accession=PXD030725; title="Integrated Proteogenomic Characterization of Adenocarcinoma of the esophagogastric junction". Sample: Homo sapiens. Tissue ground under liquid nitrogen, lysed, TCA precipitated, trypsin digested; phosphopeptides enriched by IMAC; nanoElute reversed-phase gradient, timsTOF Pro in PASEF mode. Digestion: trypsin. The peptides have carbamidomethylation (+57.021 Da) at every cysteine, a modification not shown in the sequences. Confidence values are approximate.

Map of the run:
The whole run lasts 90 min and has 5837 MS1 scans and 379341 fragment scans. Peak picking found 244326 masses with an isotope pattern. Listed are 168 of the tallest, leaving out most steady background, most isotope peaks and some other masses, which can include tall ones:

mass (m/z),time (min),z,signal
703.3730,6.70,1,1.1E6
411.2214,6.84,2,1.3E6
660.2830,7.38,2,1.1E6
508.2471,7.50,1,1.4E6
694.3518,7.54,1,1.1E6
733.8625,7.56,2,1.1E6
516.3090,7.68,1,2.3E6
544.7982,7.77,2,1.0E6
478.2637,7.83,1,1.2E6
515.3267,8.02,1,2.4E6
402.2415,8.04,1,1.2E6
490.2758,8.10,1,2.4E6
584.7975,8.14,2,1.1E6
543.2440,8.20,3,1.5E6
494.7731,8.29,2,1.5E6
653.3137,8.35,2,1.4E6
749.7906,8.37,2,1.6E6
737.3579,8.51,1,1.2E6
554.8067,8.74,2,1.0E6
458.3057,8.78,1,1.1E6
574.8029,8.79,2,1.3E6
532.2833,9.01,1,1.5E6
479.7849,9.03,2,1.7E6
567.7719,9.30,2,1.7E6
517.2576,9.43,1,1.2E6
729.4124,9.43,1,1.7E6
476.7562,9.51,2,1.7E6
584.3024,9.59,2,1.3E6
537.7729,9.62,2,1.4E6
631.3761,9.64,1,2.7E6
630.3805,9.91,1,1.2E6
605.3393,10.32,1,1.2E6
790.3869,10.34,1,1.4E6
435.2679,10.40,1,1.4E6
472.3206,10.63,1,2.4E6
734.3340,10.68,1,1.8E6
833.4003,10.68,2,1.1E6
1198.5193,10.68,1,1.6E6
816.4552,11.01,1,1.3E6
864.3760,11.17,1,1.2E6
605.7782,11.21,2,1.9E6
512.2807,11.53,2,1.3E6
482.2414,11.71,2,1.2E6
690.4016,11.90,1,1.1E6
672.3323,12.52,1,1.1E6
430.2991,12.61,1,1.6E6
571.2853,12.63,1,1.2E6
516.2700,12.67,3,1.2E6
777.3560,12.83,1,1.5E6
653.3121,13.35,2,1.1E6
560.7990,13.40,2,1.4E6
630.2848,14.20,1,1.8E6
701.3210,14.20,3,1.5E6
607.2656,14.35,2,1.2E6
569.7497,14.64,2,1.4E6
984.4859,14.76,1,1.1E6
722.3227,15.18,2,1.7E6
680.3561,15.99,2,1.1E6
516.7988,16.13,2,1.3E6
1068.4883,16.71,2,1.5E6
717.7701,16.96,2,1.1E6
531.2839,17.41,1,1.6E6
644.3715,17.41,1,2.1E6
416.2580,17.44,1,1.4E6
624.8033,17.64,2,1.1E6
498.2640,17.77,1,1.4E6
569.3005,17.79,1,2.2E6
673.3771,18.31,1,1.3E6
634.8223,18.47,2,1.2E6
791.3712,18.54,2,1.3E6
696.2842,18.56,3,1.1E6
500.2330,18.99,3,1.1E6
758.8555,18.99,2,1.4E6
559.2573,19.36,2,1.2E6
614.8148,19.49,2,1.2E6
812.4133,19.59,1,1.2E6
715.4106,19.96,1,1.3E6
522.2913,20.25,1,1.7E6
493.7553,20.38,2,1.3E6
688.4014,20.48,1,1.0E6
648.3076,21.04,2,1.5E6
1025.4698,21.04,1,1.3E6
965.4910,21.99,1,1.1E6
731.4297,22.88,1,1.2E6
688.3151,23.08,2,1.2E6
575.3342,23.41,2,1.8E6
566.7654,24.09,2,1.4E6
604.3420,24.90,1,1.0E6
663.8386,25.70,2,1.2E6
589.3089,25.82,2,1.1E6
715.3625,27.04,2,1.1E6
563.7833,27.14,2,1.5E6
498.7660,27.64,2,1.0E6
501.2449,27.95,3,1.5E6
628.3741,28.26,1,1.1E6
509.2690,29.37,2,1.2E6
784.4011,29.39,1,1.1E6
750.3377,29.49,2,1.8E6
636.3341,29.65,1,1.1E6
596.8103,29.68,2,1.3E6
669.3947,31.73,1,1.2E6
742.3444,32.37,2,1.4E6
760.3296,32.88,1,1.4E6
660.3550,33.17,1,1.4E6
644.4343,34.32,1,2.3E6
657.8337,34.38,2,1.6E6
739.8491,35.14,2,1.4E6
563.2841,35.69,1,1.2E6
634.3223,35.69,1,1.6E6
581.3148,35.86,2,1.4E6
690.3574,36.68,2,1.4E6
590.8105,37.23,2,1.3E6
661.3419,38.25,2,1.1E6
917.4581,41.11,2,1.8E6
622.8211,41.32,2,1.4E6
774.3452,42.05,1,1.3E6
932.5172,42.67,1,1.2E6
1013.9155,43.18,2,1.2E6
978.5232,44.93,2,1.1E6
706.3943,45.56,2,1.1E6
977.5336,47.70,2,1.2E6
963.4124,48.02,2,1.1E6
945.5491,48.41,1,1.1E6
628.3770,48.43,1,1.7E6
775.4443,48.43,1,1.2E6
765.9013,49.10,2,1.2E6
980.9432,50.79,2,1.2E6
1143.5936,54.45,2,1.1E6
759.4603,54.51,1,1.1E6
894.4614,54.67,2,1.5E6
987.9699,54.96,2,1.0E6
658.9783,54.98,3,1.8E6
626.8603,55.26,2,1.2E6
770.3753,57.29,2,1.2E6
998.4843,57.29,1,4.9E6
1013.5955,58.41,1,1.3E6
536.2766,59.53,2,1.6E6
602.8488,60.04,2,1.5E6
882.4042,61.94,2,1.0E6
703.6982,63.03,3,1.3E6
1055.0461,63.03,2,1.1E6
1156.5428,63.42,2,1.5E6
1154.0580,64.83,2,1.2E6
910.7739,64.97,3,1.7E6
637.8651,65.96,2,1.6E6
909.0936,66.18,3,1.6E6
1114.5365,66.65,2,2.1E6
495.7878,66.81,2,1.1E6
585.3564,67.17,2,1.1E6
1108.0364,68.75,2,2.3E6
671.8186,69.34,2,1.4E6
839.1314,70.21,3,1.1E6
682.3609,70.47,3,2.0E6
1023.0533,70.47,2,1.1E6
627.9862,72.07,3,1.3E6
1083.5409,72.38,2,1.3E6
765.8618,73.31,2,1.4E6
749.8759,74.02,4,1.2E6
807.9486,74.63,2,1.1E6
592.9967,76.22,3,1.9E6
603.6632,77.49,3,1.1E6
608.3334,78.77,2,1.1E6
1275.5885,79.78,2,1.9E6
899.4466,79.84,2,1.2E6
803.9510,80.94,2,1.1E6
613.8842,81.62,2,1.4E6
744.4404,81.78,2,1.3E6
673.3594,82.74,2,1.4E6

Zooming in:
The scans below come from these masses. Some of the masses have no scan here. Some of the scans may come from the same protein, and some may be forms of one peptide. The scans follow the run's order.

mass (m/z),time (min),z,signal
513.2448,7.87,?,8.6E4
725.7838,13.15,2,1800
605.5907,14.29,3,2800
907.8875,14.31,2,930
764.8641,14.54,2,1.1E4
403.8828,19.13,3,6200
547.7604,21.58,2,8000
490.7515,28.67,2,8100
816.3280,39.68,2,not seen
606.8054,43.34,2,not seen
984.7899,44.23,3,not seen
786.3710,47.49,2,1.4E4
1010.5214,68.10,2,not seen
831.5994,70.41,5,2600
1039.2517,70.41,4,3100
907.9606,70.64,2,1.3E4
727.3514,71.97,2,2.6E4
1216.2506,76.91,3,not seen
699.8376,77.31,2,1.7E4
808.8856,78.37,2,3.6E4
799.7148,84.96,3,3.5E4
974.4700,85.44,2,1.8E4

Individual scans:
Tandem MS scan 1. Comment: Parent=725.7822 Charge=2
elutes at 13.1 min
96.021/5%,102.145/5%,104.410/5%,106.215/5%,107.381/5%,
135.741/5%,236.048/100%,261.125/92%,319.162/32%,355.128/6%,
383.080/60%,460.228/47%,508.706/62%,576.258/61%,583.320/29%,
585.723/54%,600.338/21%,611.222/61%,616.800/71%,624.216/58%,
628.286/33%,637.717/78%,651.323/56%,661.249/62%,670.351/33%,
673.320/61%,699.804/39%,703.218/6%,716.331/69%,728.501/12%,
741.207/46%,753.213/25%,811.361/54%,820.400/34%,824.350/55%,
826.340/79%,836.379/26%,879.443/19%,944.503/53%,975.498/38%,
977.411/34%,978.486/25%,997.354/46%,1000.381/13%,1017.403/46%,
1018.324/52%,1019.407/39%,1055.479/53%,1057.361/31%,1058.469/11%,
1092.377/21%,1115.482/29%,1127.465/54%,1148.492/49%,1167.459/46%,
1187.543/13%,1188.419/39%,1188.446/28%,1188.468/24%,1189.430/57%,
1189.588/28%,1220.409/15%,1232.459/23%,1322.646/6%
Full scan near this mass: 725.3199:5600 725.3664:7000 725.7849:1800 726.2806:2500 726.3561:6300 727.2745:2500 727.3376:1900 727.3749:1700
Annotated peaks:
y7	820.400
y9	1127.465
b9	1189.430
Best candidate: CYCM[+15.9949]TDDKVDK
Estimated probability: 0.90
Source protein: Ankyrin-1 (ANK1, P16157)

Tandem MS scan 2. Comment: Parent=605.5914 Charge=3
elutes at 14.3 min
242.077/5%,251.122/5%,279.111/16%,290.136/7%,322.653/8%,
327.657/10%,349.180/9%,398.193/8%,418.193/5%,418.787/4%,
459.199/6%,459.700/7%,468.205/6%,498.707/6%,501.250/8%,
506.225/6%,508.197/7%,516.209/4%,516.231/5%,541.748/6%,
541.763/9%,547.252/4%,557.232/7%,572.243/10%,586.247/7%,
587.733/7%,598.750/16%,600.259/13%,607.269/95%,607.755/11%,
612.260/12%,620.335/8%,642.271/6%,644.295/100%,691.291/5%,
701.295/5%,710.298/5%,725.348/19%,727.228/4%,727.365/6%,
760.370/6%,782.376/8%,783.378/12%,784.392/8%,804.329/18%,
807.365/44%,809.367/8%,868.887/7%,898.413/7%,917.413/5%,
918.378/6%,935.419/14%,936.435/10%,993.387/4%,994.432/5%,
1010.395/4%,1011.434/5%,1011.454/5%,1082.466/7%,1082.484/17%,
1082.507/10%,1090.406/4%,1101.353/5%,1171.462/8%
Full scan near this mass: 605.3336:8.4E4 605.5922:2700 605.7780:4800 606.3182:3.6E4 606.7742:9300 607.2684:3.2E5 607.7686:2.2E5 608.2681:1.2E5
Annotated peaks:
y4	547.252
y5	644.295
y5++	322.653
y6	804.329
y9	1090.406
b7	725.348
b8	782.376
b10	1011.454
b10++	506.225
b11	1171.462
b11++	586.247
y8-H2O++	508.197
y11-NH3++	642.271
b10-NH3	994.432
Best candidate: AGDRDPLGNDCPEQDR
Estimated probability: 0.90
Source protein: UbiA prenyltransferase domain-containing protein 1 (UBIAD1, Q9Y5Z9)

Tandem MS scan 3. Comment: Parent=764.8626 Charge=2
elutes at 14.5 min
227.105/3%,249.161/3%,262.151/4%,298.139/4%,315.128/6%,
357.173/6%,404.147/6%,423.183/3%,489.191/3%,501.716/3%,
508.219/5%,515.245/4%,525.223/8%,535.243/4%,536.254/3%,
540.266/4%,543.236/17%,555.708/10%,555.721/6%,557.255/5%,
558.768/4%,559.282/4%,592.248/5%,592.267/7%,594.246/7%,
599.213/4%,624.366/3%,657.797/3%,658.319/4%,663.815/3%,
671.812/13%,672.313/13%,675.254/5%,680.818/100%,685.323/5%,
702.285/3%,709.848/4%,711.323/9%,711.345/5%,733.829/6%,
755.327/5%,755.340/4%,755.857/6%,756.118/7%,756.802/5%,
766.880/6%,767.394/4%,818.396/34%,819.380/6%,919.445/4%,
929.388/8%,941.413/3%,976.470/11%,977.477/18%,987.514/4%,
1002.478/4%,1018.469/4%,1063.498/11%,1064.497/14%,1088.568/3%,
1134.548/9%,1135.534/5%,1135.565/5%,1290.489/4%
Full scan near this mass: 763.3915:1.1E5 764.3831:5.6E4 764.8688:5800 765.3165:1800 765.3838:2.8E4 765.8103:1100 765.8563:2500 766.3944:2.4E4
Annotated peaks:
y2	262.151
y8	818.396
y9	919.445
y10	976.470
y11	1063.498
y12	1134.548
y14++	680.818
b8	711.323
y12-H2O++	558.768
y14-H2O++	671.812
y14-NH3++	672.313
b6-H2O	535.243
b7-H2O	592.267
p-H2O++	755.857
internal-APE	298.139
internal-PEASGT	543.236
internal-PSSDAV	557.255
y11 isotope	1064.497
Best candidate: [+26.0157]-AAPEASGTPSSDAVSR
Estimated probability: 0.35
Source protein: Coronin-1A (CORO1A, P31146), if the peptide is right

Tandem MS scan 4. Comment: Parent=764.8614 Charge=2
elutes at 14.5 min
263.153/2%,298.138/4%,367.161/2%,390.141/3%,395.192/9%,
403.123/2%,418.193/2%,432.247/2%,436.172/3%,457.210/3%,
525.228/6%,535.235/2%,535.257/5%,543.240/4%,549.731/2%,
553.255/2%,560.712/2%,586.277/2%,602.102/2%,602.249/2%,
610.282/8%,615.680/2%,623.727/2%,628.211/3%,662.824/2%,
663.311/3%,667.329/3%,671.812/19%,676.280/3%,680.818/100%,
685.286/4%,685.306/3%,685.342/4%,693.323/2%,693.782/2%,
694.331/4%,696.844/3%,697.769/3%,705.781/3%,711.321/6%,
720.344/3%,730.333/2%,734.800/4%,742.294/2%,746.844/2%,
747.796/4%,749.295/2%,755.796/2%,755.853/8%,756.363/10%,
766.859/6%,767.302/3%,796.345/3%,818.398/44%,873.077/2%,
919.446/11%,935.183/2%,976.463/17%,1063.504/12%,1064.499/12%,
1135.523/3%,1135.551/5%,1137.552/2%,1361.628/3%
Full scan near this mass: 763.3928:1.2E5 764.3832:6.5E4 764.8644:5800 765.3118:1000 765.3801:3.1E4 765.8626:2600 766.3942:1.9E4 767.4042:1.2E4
Annotated peaks:
y8	818.398
y9	919.446
y10	976.463
y11	1063.504
y14++	680.818
b4	395.192
b6	553.255
b7	610.282
b8	711.321
y14-H2O++	671.812
b6-H2O	535.257
b8-H2O	693.323
p-H2O++	755.853
internal-APE	298.138
internal-PEASGT	543.240
y11 isotope	1064.499
Best candidate: [+26.0157]-AAPEASGTPSSDAVSR
Estimated probability: 0.35
Source protein: Coronin-1A (CORO1A, P31146), if the peptide is right

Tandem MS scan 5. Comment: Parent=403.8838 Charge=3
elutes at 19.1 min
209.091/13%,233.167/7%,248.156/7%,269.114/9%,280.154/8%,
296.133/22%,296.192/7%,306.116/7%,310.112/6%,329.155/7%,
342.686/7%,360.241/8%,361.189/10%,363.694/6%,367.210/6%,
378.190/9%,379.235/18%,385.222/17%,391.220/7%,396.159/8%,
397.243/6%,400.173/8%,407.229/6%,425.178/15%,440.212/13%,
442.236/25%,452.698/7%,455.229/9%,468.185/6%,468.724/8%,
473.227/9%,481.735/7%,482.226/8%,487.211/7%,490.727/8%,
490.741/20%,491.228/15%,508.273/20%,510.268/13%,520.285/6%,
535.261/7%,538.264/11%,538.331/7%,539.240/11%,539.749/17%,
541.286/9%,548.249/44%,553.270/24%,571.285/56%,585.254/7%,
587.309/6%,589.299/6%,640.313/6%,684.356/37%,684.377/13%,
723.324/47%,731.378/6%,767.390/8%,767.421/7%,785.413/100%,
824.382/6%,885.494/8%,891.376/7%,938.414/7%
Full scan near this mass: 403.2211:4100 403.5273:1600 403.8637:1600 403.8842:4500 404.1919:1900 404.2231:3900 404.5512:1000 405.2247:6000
Annotated peaks:
y2	248.156
y3	385.222
y4	442.236
y5	571.285
y6	684.377
y6++	342.686
y7	785.413
y3-H2O	367.210
y5-H2O	553.270
y7-H2O	767.390
b2-H2O	209.091
b4-H2O	407.229
b5-H2O	508.273
internal-GHT	296.133
internal-PVVT	397.243
internal-EGHT	425.178
Best candidate: EPVVTLEGHTK
Estimated probability: 0.99
Source protein: Coronin-1A (CORO1A, P31146)

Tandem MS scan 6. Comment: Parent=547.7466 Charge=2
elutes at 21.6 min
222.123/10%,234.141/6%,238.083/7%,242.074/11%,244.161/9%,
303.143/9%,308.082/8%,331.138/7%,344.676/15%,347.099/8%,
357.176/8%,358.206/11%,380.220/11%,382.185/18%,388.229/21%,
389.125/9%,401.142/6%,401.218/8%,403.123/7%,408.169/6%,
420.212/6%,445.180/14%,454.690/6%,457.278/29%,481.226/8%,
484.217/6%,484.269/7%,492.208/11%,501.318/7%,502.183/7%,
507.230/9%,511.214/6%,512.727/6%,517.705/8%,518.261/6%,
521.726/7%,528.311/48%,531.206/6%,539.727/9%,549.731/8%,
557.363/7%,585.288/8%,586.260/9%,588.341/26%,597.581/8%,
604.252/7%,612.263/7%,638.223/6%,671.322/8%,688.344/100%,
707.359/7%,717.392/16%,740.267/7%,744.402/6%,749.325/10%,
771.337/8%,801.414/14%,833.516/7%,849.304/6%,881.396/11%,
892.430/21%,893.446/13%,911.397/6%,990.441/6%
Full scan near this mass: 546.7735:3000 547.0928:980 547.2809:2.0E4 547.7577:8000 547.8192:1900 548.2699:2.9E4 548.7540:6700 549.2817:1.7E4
Annotated peaks:
y2	244.161
y3	358.206
y4	457.278
y5	528.311
y6	688.344
y6++	344.676
y8	892.430
b6	638.223
y6-NH3	671.322
y9-H2O++	481.226
b3-H2O	242.074
Best candidate: DSGFCAVNPK
Estimated probability: 0.99
Source protein: Coronin-1A (CORO1A, P31146)

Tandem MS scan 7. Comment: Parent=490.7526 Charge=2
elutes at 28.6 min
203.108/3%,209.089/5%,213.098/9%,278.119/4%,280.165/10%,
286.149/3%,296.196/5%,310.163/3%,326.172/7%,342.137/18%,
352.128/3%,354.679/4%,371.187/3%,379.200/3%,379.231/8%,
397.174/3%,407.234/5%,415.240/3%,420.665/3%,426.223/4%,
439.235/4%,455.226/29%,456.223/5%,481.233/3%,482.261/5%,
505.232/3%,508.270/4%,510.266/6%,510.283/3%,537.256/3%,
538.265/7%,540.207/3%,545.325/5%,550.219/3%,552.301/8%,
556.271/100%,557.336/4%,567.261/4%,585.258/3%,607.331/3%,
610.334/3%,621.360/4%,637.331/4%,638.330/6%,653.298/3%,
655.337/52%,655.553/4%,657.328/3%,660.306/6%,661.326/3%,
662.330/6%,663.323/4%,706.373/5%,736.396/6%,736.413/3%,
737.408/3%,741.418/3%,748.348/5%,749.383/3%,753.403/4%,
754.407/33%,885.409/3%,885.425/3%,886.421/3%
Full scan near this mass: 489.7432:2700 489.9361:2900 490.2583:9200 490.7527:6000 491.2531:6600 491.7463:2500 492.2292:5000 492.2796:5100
Against scan 5, the neutral mass is about 229.14 Da lighter. Moved by the same mass: scan 5's y4 to 213.098 (y2 here), y5 to 342.137 (y3 here), y7 to 556.271 (y5 here).
Annotated peaks:
y2	213.098
y3	342.137
y4	455.226
y5	556.271
y6	655.337
y7	754.407
b3	326.172
y5-H2O	538.265
y6-H2O	637.331
y7-H2O	736.396
b2-H2O	209.089
b4-H2O	407.234
b5-H2O	508.270
b6-H2O	621.360
internal-PVV	296.196
Best candidate: EPVVTLEGH
Estimated probability: 0.99
Source protein: Coronin-1A (CORO1A, P31146)

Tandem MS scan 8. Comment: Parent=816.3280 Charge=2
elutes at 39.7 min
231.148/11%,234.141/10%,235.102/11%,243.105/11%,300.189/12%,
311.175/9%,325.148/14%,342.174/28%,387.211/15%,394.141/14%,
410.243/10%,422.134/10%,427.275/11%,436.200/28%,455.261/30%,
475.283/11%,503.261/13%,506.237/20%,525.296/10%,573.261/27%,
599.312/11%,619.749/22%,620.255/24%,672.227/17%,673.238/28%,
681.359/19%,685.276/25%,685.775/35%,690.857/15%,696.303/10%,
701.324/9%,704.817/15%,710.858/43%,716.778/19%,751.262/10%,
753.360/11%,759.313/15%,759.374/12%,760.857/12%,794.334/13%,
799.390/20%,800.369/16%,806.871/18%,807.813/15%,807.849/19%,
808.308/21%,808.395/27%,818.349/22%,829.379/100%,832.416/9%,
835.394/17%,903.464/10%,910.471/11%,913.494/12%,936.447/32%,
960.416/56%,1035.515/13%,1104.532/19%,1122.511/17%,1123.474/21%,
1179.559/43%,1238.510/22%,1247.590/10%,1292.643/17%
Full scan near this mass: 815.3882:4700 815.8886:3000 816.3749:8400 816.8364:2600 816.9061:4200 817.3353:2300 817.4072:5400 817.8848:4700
Annotated peaks:
y2	234.141
y4	436.200
y5	573.261
y6	701.324
y8	829.379
y9	960.416
y10	1123.474
y11	1238.510
y11++	619.749
y12++	685.276
b3	394.141
b5	672.227
p-NH3++	807.813
y11++ isotope	620.255
y12++ isotope	685.775
p-NH3++ isotope	808.308
Best candidate: DFMDYMGAQHSDSK
Estimated probability: 0.99
Source protein: Ribosomal oxygenase 1 (RIOX1, Q9H6W3)

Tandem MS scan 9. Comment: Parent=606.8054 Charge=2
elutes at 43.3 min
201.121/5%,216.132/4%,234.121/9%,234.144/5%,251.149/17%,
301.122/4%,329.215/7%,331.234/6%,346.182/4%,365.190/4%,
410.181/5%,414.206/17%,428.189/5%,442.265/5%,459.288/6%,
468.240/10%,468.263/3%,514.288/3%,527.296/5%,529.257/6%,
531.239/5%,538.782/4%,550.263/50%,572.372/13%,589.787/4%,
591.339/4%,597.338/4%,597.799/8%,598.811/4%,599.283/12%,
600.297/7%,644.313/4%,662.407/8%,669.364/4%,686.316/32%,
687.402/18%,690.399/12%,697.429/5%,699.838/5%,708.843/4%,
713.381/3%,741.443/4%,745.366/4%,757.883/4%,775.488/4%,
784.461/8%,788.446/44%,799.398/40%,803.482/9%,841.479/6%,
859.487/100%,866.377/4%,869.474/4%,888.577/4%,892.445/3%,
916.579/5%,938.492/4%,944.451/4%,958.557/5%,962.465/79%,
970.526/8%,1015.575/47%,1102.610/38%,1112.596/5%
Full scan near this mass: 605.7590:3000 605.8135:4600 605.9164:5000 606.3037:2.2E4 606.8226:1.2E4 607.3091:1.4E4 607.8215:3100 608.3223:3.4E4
Annotated peaks:
y2	234.144
y4	468.240
y5	599.283
y6	686.316
y7	799.398
y8	962.465
y9++	550.263
b2	251.149
b4	527.296
b6	745.366
y2-H2O	216.132
y8-H2O	944.451
p-H2O++	597.799
Best candidate: LHYLSMFSSK
Estimated probability: 0.99
Source protein: Coronin-1A (CORO1A, P31146)

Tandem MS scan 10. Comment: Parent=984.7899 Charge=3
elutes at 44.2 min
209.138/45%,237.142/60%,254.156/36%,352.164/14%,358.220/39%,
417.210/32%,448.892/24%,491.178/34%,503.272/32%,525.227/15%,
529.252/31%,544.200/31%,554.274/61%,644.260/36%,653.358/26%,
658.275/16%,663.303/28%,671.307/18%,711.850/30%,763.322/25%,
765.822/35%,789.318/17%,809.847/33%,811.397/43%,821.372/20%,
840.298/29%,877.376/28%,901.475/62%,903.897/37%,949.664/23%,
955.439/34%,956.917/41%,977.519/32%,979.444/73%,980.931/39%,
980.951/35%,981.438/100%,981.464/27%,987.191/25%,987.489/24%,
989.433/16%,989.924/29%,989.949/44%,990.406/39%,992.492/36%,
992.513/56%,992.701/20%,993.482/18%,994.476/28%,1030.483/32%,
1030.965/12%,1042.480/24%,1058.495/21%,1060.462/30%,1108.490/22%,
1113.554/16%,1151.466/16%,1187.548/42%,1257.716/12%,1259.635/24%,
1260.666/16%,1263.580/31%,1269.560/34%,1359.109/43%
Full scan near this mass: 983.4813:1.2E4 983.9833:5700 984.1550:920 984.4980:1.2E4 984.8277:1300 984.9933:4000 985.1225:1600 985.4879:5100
Annotated peaks: none made
Best candidate: unidentified

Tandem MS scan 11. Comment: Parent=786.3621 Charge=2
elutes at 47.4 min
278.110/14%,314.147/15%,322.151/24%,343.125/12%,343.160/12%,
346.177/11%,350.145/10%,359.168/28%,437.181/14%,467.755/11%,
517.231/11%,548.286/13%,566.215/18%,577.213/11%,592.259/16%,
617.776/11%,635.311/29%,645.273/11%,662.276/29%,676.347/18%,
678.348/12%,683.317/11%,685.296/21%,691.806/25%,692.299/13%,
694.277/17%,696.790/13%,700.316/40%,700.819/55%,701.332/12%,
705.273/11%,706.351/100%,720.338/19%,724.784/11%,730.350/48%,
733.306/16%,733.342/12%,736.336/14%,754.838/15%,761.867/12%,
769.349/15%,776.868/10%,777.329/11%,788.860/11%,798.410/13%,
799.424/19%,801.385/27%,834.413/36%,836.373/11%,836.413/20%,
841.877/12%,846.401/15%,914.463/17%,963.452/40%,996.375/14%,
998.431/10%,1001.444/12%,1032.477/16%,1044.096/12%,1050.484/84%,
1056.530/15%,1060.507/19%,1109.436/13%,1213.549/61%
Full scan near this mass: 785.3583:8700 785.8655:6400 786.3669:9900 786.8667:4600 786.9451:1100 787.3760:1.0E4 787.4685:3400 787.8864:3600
Annotated peaks:
y4	548.286
y5	635.311
y6	706.351
y7	834.413
y8	963.452
y9	1050.484
y10	1213.549
y11++	700.316
b3	359.168
y9-H2O	1032.477
y9-NH3++	517.231
y11-NH3++	691.806
internal-WYS	437.181
y11++ isotope	700.819
Best candidate: TAWYSEQASLEMR
Estimated probability: 0.99
Source protein: C-terminal-binding protein 2 (CTBP2, P56545)

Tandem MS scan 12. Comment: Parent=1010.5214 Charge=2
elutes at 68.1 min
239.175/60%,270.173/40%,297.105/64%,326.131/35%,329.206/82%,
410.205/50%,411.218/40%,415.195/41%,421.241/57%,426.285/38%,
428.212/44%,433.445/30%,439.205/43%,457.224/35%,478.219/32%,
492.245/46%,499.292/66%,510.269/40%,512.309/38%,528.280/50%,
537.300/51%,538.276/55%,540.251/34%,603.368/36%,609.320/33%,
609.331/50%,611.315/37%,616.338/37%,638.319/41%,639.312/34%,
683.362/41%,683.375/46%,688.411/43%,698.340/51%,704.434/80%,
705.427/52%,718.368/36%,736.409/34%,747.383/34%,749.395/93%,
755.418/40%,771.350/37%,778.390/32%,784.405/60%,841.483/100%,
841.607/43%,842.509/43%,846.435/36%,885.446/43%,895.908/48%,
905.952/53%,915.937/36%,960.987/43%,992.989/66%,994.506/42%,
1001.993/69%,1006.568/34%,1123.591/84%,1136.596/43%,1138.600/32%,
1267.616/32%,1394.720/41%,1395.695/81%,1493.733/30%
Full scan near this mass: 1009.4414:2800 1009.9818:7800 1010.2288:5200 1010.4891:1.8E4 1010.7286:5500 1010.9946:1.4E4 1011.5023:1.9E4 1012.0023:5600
Annotated peaks:
y6	704.434
y7	841.483
y13	1493.733
y13++	747.383
y17++	960.987
b7	683.375
b9	885.446
b6-NH3	609.320
b8-H2O	736.409
p-NH3++	1001.993
Best candidate: VLNEAVGAMMYHTITLTR
Estimated probability: 0.90
Source protein: C-terminal-binding protein 2 (CTBP2, P56545)

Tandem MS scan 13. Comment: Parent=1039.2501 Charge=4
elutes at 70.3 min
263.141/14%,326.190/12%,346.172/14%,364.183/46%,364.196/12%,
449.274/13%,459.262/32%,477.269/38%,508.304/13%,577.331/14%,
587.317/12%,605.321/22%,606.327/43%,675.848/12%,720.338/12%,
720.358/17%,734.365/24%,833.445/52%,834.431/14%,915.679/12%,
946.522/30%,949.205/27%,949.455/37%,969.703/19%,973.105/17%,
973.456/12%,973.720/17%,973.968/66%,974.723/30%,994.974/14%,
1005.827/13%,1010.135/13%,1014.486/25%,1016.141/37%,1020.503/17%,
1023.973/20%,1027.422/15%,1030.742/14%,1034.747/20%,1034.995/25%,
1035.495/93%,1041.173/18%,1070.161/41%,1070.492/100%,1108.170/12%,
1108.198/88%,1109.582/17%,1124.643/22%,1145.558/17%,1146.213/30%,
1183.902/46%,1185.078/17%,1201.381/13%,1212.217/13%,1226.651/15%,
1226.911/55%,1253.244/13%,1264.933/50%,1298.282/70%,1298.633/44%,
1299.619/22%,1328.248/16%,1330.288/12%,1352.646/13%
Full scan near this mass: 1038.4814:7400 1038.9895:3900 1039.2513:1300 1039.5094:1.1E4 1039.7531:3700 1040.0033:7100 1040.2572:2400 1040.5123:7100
Annotated peaks:
y4	508.304
y19++	1185.078
y26+++	1070.161
y28+++	1145.558
y29+++	1183.902
y32++++	973.720
y33++++	1014.486
b2	263.141
b3	364.183
b4	477.269
b5	605.321
b6	720.358
b7	833.445
b8	946.522
b9	1109.582
b24+++	973.105
b3-H2O	346.172
b4-H2O	459.262
b5-H2O	587.317
a4	449.274
a5	577.331
p-H2O++++	1034.747
p-NH3++++	1034.995
y32++++ isotope	973.968
y26+++ isotope	1070.492
Best candidate: VYTLQDLLYQSDCVSLHCNLNEHNHHLINDFTIK
Estimated probability: 0.90
Source protein: C-terminal-binding protein 2 (CTBP2, P56545)

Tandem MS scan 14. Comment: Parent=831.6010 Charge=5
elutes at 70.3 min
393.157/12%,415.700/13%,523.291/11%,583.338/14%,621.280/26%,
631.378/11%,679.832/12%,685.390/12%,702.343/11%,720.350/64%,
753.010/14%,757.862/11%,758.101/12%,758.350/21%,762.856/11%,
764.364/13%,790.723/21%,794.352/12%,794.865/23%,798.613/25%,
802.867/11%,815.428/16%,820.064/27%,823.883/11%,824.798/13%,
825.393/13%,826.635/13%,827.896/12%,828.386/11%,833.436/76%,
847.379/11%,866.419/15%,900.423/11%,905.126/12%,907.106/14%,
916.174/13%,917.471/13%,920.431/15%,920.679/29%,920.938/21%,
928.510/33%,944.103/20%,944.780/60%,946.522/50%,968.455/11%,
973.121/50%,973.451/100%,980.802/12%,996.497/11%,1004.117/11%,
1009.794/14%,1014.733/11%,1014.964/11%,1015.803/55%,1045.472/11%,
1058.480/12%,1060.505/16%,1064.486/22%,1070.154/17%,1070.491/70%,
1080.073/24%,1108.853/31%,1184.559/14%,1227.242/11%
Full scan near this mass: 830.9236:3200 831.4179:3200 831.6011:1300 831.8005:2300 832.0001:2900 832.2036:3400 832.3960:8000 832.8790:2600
Same neutral mass as scan 13, at another charge and at about the same time. Recurring here: scan 13's b6, b7, b8, b24+++ and y26+++.
Annotated peaks:
y14++	866.419
y23+++	944.103
y25+++	1015.803
y26+++	1070.154
b6	720.350
b7	833.436
b8	946.522
b24+++	973.121
b26+++	1064.486
b6-H2O	702.343
b7-H2O	815.428
b8-H2O	928.510
b24+++ isotope	973.451
Best candidate: VYTLQDLLYQSDCVSLHCNLNEHNHHLINDFTIK
Estimated probability: 0.60
Source protein: C-terminal-binding protein 2 (CTBP2, P56545), if the peptide is right

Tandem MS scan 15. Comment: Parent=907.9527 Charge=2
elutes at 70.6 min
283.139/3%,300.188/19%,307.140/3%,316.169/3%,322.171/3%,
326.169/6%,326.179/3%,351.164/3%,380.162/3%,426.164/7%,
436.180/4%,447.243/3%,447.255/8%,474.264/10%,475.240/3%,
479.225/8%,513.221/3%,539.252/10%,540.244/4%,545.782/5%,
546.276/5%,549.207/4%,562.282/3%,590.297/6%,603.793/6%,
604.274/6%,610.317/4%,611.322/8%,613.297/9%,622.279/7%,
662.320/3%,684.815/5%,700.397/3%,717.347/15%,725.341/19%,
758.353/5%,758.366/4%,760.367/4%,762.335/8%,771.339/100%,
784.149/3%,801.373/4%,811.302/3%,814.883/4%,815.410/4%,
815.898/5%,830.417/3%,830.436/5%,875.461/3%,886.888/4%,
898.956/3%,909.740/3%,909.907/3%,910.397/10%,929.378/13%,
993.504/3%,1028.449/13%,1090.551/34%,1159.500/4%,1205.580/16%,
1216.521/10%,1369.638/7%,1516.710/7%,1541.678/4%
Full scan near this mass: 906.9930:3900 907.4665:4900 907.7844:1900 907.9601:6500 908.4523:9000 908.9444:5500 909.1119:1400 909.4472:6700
Annotated peaks:
y4	474.264
y6	717.347
y7	830.436
y8	993.504
y9	1090.551
y9++	545.782
y10	1205.580
y11++	684.815
y12++	758.366
y13++	814.883
b3	300.188
b4	447.255
b5	610.317
b6	725.341
p-H2O++	898.956
internal-FYD	426.164
Best candidate: SVIFYDPYLQDGIER
Estimated probability: 0.99
Source protein: C-terminal-binding protein 2 (CTBP2, P56545)

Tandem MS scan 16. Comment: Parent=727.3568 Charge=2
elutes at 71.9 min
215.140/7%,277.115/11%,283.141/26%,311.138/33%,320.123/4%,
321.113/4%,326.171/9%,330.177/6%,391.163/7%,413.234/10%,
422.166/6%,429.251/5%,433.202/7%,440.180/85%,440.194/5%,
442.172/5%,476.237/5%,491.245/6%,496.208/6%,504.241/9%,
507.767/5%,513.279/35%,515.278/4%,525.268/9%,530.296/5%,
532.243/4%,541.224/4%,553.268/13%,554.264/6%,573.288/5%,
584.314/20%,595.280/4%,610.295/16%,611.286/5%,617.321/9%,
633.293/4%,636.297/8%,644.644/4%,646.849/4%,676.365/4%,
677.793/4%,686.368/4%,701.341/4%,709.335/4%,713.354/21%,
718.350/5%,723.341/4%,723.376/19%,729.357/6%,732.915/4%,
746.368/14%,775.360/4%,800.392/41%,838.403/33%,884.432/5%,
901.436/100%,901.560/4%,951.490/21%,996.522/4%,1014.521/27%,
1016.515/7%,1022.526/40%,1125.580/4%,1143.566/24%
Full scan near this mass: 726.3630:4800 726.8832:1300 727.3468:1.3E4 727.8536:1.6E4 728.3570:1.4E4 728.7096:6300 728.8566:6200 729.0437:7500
Annotated peaks:
y4	513.279
y5	584.314
y6	713.354
y7	800.392
y8	901.436
y9	1014.521
y9++	507.767
y10	1143.566
b2	311.138
b3	440.180
b4	553.268
y9-H2O	996.522
b3-H2O	422.166
b5-H2O	636.297
b6-H2O	723.341
a2	283.141
a4	525.268
p-H2O++	718.350
internal-IT	215.140
internal-FE	277.115
internal-APFL	429.251
internal-FEIT	491.245
Best candidate: YFEITSEAPFLH
Estimated probability: 0.99
Source protein: Coronin-1A (CORO1A, P31146)

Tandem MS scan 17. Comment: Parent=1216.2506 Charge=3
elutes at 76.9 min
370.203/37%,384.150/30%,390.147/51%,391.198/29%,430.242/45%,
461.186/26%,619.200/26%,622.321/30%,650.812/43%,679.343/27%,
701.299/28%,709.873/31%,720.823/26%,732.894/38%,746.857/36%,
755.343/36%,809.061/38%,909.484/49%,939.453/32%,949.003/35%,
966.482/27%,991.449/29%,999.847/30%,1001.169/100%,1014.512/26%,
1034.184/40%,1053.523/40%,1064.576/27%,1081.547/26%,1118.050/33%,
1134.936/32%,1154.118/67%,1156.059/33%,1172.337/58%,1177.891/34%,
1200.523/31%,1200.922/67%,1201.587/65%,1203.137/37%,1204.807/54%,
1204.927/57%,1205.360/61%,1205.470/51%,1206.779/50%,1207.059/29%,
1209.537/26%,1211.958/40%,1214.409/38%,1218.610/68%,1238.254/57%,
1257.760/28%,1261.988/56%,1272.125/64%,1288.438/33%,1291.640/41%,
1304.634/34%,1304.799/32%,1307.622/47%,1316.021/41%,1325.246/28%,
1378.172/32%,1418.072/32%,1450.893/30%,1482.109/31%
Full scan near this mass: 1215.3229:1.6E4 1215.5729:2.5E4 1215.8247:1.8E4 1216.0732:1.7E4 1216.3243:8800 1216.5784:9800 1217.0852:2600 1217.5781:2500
Annotated peaks: none made
Best candidate: none found

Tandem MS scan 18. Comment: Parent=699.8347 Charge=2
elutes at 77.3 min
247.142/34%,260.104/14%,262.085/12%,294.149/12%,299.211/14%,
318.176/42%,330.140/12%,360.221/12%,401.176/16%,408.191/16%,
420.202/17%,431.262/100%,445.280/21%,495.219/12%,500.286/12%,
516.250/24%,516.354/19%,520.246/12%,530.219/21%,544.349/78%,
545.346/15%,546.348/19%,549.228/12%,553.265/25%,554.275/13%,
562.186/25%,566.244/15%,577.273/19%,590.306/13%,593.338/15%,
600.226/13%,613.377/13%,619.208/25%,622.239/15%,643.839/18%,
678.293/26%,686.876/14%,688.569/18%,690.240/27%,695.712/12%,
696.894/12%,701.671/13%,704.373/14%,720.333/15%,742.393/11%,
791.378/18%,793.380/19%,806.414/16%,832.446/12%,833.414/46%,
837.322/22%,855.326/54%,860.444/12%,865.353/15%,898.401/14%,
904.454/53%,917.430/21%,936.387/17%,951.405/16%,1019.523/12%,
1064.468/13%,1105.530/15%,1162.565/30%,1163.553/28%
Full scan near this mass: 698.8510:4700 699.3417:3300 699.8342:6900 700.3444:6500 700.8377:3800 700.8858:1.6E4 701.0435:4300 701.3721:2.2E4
Annotated peaks:
y3	294.149
y5	408.191
y6	495.219
y7	566.244
y9	855.326
b2	247.142
b3	318.176
b4	431.262
b5	544.349
b6	704.373
b7	833.414
b8	904.454
b11	1105.530
b12	1162.565
y9-H2O	837.322
a5	516.354
Best candidate: FVALICEASGGGAF
Estimated probability: 0.99
Source protein: Coronin-1A (CORO1A, P31146)

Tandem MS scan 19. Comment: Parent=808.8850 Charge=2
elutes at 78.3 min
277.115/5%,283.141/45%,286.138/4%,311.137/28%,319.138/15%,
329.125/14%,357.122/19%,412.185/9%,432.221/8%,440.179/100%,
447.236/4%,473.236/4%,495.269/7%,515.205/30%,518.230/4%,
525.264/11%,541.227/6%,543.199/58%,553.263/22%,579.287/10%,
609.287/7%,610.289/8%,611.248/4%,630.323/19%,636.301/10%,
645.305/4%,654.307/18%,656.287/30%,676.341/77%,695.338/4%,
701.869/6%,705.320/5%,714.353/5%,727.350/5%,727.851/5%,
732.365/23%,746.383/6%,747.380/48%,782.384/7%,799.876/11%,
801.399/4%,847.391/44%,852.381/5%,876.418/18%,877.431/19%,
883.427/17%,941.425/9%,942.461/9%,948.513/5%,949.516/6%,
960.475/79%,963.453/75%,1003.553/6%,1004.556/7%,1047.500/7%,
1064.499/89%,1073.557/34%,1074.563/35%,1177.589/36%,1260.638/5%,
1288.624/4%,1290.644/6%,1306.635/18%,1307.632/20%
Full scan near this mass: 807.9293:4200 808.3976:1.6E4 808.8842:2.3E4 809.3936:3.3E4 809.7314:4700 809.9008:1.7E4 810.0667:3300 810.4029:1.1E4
Against scan 16, the neutral mass is about 163.06 Da heavier. Shared peaks include scan 16's b2, b3 and b4. Moved by the same mass: that scan's y4 to 676.341 (y5 here), y5 to 747.380 (y6 here), y6 to 876.418 (y7 here), y7 to 963.453 (y8 here), y8 to 1064.499 (y9 here).
Annotated peaks:
y2	319.138
y3	432.221
y4	579.287
y5	676.341
y6	747.380
y7	876.418
y8	963.453
y9	1064.499
y10	1177.589
y11	1306.635
y12++	727.350
b2	311.137
b3	440.179
b4	553.263
b5	654.307
b8	941.425
y11-H2O	1288.624
b5-H2O	636.301
b7-H2O	852.381
a2	283.141
a3	412.185
p-H2O++	799.876
internal-FE	277.115
internal-PFLH	495.269
y12++ isotope	727.851
y11 isotope	1307.632
Best candidate: YFEITSEAPFLHY
Estimated probability: 0.99
Source protein: Coronin-1A (CORO1A, P31146)

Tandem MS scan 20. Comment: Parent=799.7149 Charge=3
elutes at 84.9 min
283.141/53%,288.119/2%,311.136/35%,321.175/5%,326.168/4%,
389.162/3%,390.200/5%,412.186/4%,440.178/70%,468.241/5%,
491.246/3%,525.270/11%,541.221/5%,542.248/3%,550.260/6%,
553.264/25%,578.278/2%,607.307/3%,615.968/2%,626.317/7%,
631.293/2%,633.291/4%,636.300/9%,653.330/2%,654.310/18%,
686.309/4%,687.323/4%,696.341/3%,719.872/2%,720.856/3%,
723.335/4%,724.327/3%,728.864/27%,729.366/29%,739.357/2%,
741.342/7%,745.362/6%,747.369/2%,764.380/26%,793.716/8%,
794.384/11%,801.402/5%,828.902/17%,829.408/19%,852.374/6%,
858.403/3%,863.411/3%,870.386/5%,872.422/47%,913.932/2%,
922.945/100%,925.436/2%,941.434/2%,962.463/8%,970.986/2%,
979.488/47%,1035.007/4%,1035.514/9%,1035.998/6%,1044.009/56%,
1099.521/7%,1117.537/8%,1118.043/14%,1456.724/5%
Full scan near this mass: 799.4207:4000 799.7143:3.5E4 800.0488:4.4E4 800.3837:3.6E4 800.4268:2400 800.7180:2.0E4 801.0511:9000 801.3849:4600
Compared with scan 19, the neutral mass is about 780.37 Da heavier. Recurring here: scan 19's b2, b3, b4, b5 and b8. Shifted by that mass, divided by the ion's charge: that scan's y2 to 1099.521 (y9 here), y5 to 1456.724 (y12 here), y12++ to 1117.537 (y19++ here).
Annotated peaks:
y3	321.175
y4	468.241
y6	686.309
y8	962.463
y9	1099.521
y9++	550.260
y12	1456.724
y12++	728.864
y13++	764.380
y14++	828.902
y15++	872.422
y16++	922.945
y17++	979.488
y17+++	653.330
y18++	1044.009
y18+++	696.341
y19++	1117.537
y19+++	745.362
b2	311.136
b3	440.178
b4	553.264
b5	654.310
b6	741.342
b7	870.386
b8	941.434
y12-H2O++	719.872
y15-H2O++	863.411
y16-H2O++	913.932
y17-NH3++	970.986
y18-H2O++	1035.007
b5-H2O	636.300
b6-H2O	723.335
b7-H2O	852.374
a2	283.141
a3	412.186
a4	525.270
a5	626.317
p-H2O+++	793.716
internal-SEA	288.119
internal-TSEA	389.162
internal-FEI	390.200
internal-FEIT	491.246
y12++ isotope	729.366
y14++ isotope	829.408
y18-H2O++ isotope	1035.514
y19++ isotope	1118.043
Best candidate: YFEITSEAPFLHYLSMFSSK
Estimated probability: 0.99
Source protein: Coronin-1A (CORO1A, P31146)

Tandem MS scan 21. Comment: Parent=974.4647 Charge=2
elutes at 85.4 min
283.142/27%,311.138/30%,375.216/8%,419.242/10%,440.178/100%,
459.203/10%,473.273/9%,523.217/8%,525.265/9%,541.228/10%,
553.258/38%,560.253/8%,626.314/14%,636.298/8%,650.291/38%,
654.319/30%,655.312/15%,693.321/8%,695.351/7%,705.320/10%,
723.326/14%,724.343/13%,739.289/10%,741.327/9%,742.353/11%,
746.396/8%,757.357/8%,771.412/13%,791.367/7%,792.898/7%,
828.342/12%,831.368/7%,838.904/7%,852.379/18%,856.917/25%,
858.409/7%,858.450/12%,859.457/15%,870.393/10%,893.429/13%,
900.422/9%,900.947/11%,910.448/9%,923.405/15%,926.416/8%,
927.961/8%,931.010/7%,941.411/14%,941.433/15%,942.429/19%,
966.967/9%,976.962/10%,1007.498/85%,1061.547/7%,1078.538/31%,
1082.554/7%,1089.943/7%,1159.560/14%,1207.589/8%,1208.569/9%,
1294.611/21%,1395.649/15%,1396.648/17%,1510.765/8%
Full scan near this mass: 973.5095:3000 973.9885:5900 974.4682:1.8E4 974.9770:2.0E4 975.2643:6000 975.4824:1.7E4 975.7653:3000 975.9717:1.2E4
Compared with scan 19, the neutral mass is about 331.16 Da heavier. The peaks in common include scan 19's b2, b3, b4, b5 and b8. Moved by the same mass: that scan's y2 to 650.291 (y5 here), y4 to 910.448 (y7 here), y5 to 1007.498 (y8 here), y6 to 1078.538 (y9 here), y7 to 1207.589 (y10 here).
Annotated peaks:
y5	650.291
y7	910.448
y8	1007.498
y9	1078.538
y10	1207.589
y11	1294.611
y12	1395.649
b2	311.138
b3	440.178
b4	553.258
b5	654.319
b7	870.393
b8	941.433
b5-H2O	636.298
b6-H2O	723.326
b7-H2O	852.379
b8-H2O	923.405
a2	283.142
a5	626.314
internal-PFLHYL	771.412
y12 isotope	1396.648
Best candidate: YFEITSEAPFLHYLSM
Estimated probability: 0.99
Source protein: Coronin-1A (CORO1A, P31146)

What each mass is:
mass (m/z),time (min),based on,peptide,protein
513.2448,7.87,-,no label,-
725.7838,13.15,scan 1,CYCM[+15.9949]TDDKVDK,ANK1
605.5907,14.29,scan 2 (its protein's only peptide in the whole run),AGDRDPLGNDCPEQDR,UBIAD1 (rests on one peptide)
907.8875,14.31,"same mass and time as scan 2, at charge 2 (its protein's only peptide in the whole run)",AGDRDPLGNDCPEQDR,UBIAD1 (rests on one peptide)
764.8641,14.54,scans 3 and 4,[+26.0157]-AAPEASGTPSSDAVSR (only a guess),"CORO1A, if the peptide is right"
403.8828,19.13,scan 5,EPVVTLEGHTK,CORO1A
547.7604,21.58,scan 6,DSGFCAVNPK,CORO1A
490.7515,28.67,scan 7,EPVVTLEGH,CORO1A
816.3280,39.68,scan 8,DFMDYMGAQHSDSK,RIOX1
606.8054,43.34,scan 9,LHYLSMFSSK,CORO1A
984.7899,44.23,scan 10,no label,-
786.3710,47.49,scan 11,TAWYSEQASLEMR,CTBP2
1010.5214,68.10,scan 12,VLNEAVGAMMYHTITLTR,CTBP2
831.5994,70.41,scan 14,VYTLQDLLYQSDCVSLHCNLNEHNHHLINDFTIK (uncertain),"CTBP2, if the peptide is right"
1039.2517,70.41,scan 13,VYTLQDLLYQSDCVSLHCNLNEHNHHLINDFTIK,CTBP2
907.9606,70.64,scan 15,SVIFYDPYLQDGIER,CTBP2
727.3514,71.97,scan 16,YFEITSEAPFLH,CORO1A
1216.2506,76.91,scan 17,no label,-
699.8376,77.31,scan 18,FVALICEASGGGAF,CORO1A
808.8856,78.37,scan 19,YFEITSEAPFLHY,CORO1A
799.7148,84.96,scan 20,YFEITSEAPFLHYLSMFSSK,CORO1A
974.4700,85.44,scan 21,YFEITSEAPFLHYLSM,CORO1A

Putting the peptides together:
- Scans 5, 6, 7, 9, 16, 18, 19, 20 and 21: 9 peptides of Coronin-1A (CORO1A, P31146). These scans cover residues 36-59, 122-132 and 294-313 of its 461 residues. Scans 3 and 4 may belong here too.
- Scans 11, 12, 13 and 15: 4 peptides of C-terminal-binding protein 2 (CTBP2, P56545). These scans cover residues 72-89, 205-219, 226-259 and 322-334 of its 445 residues. Scan 14 may belong here too.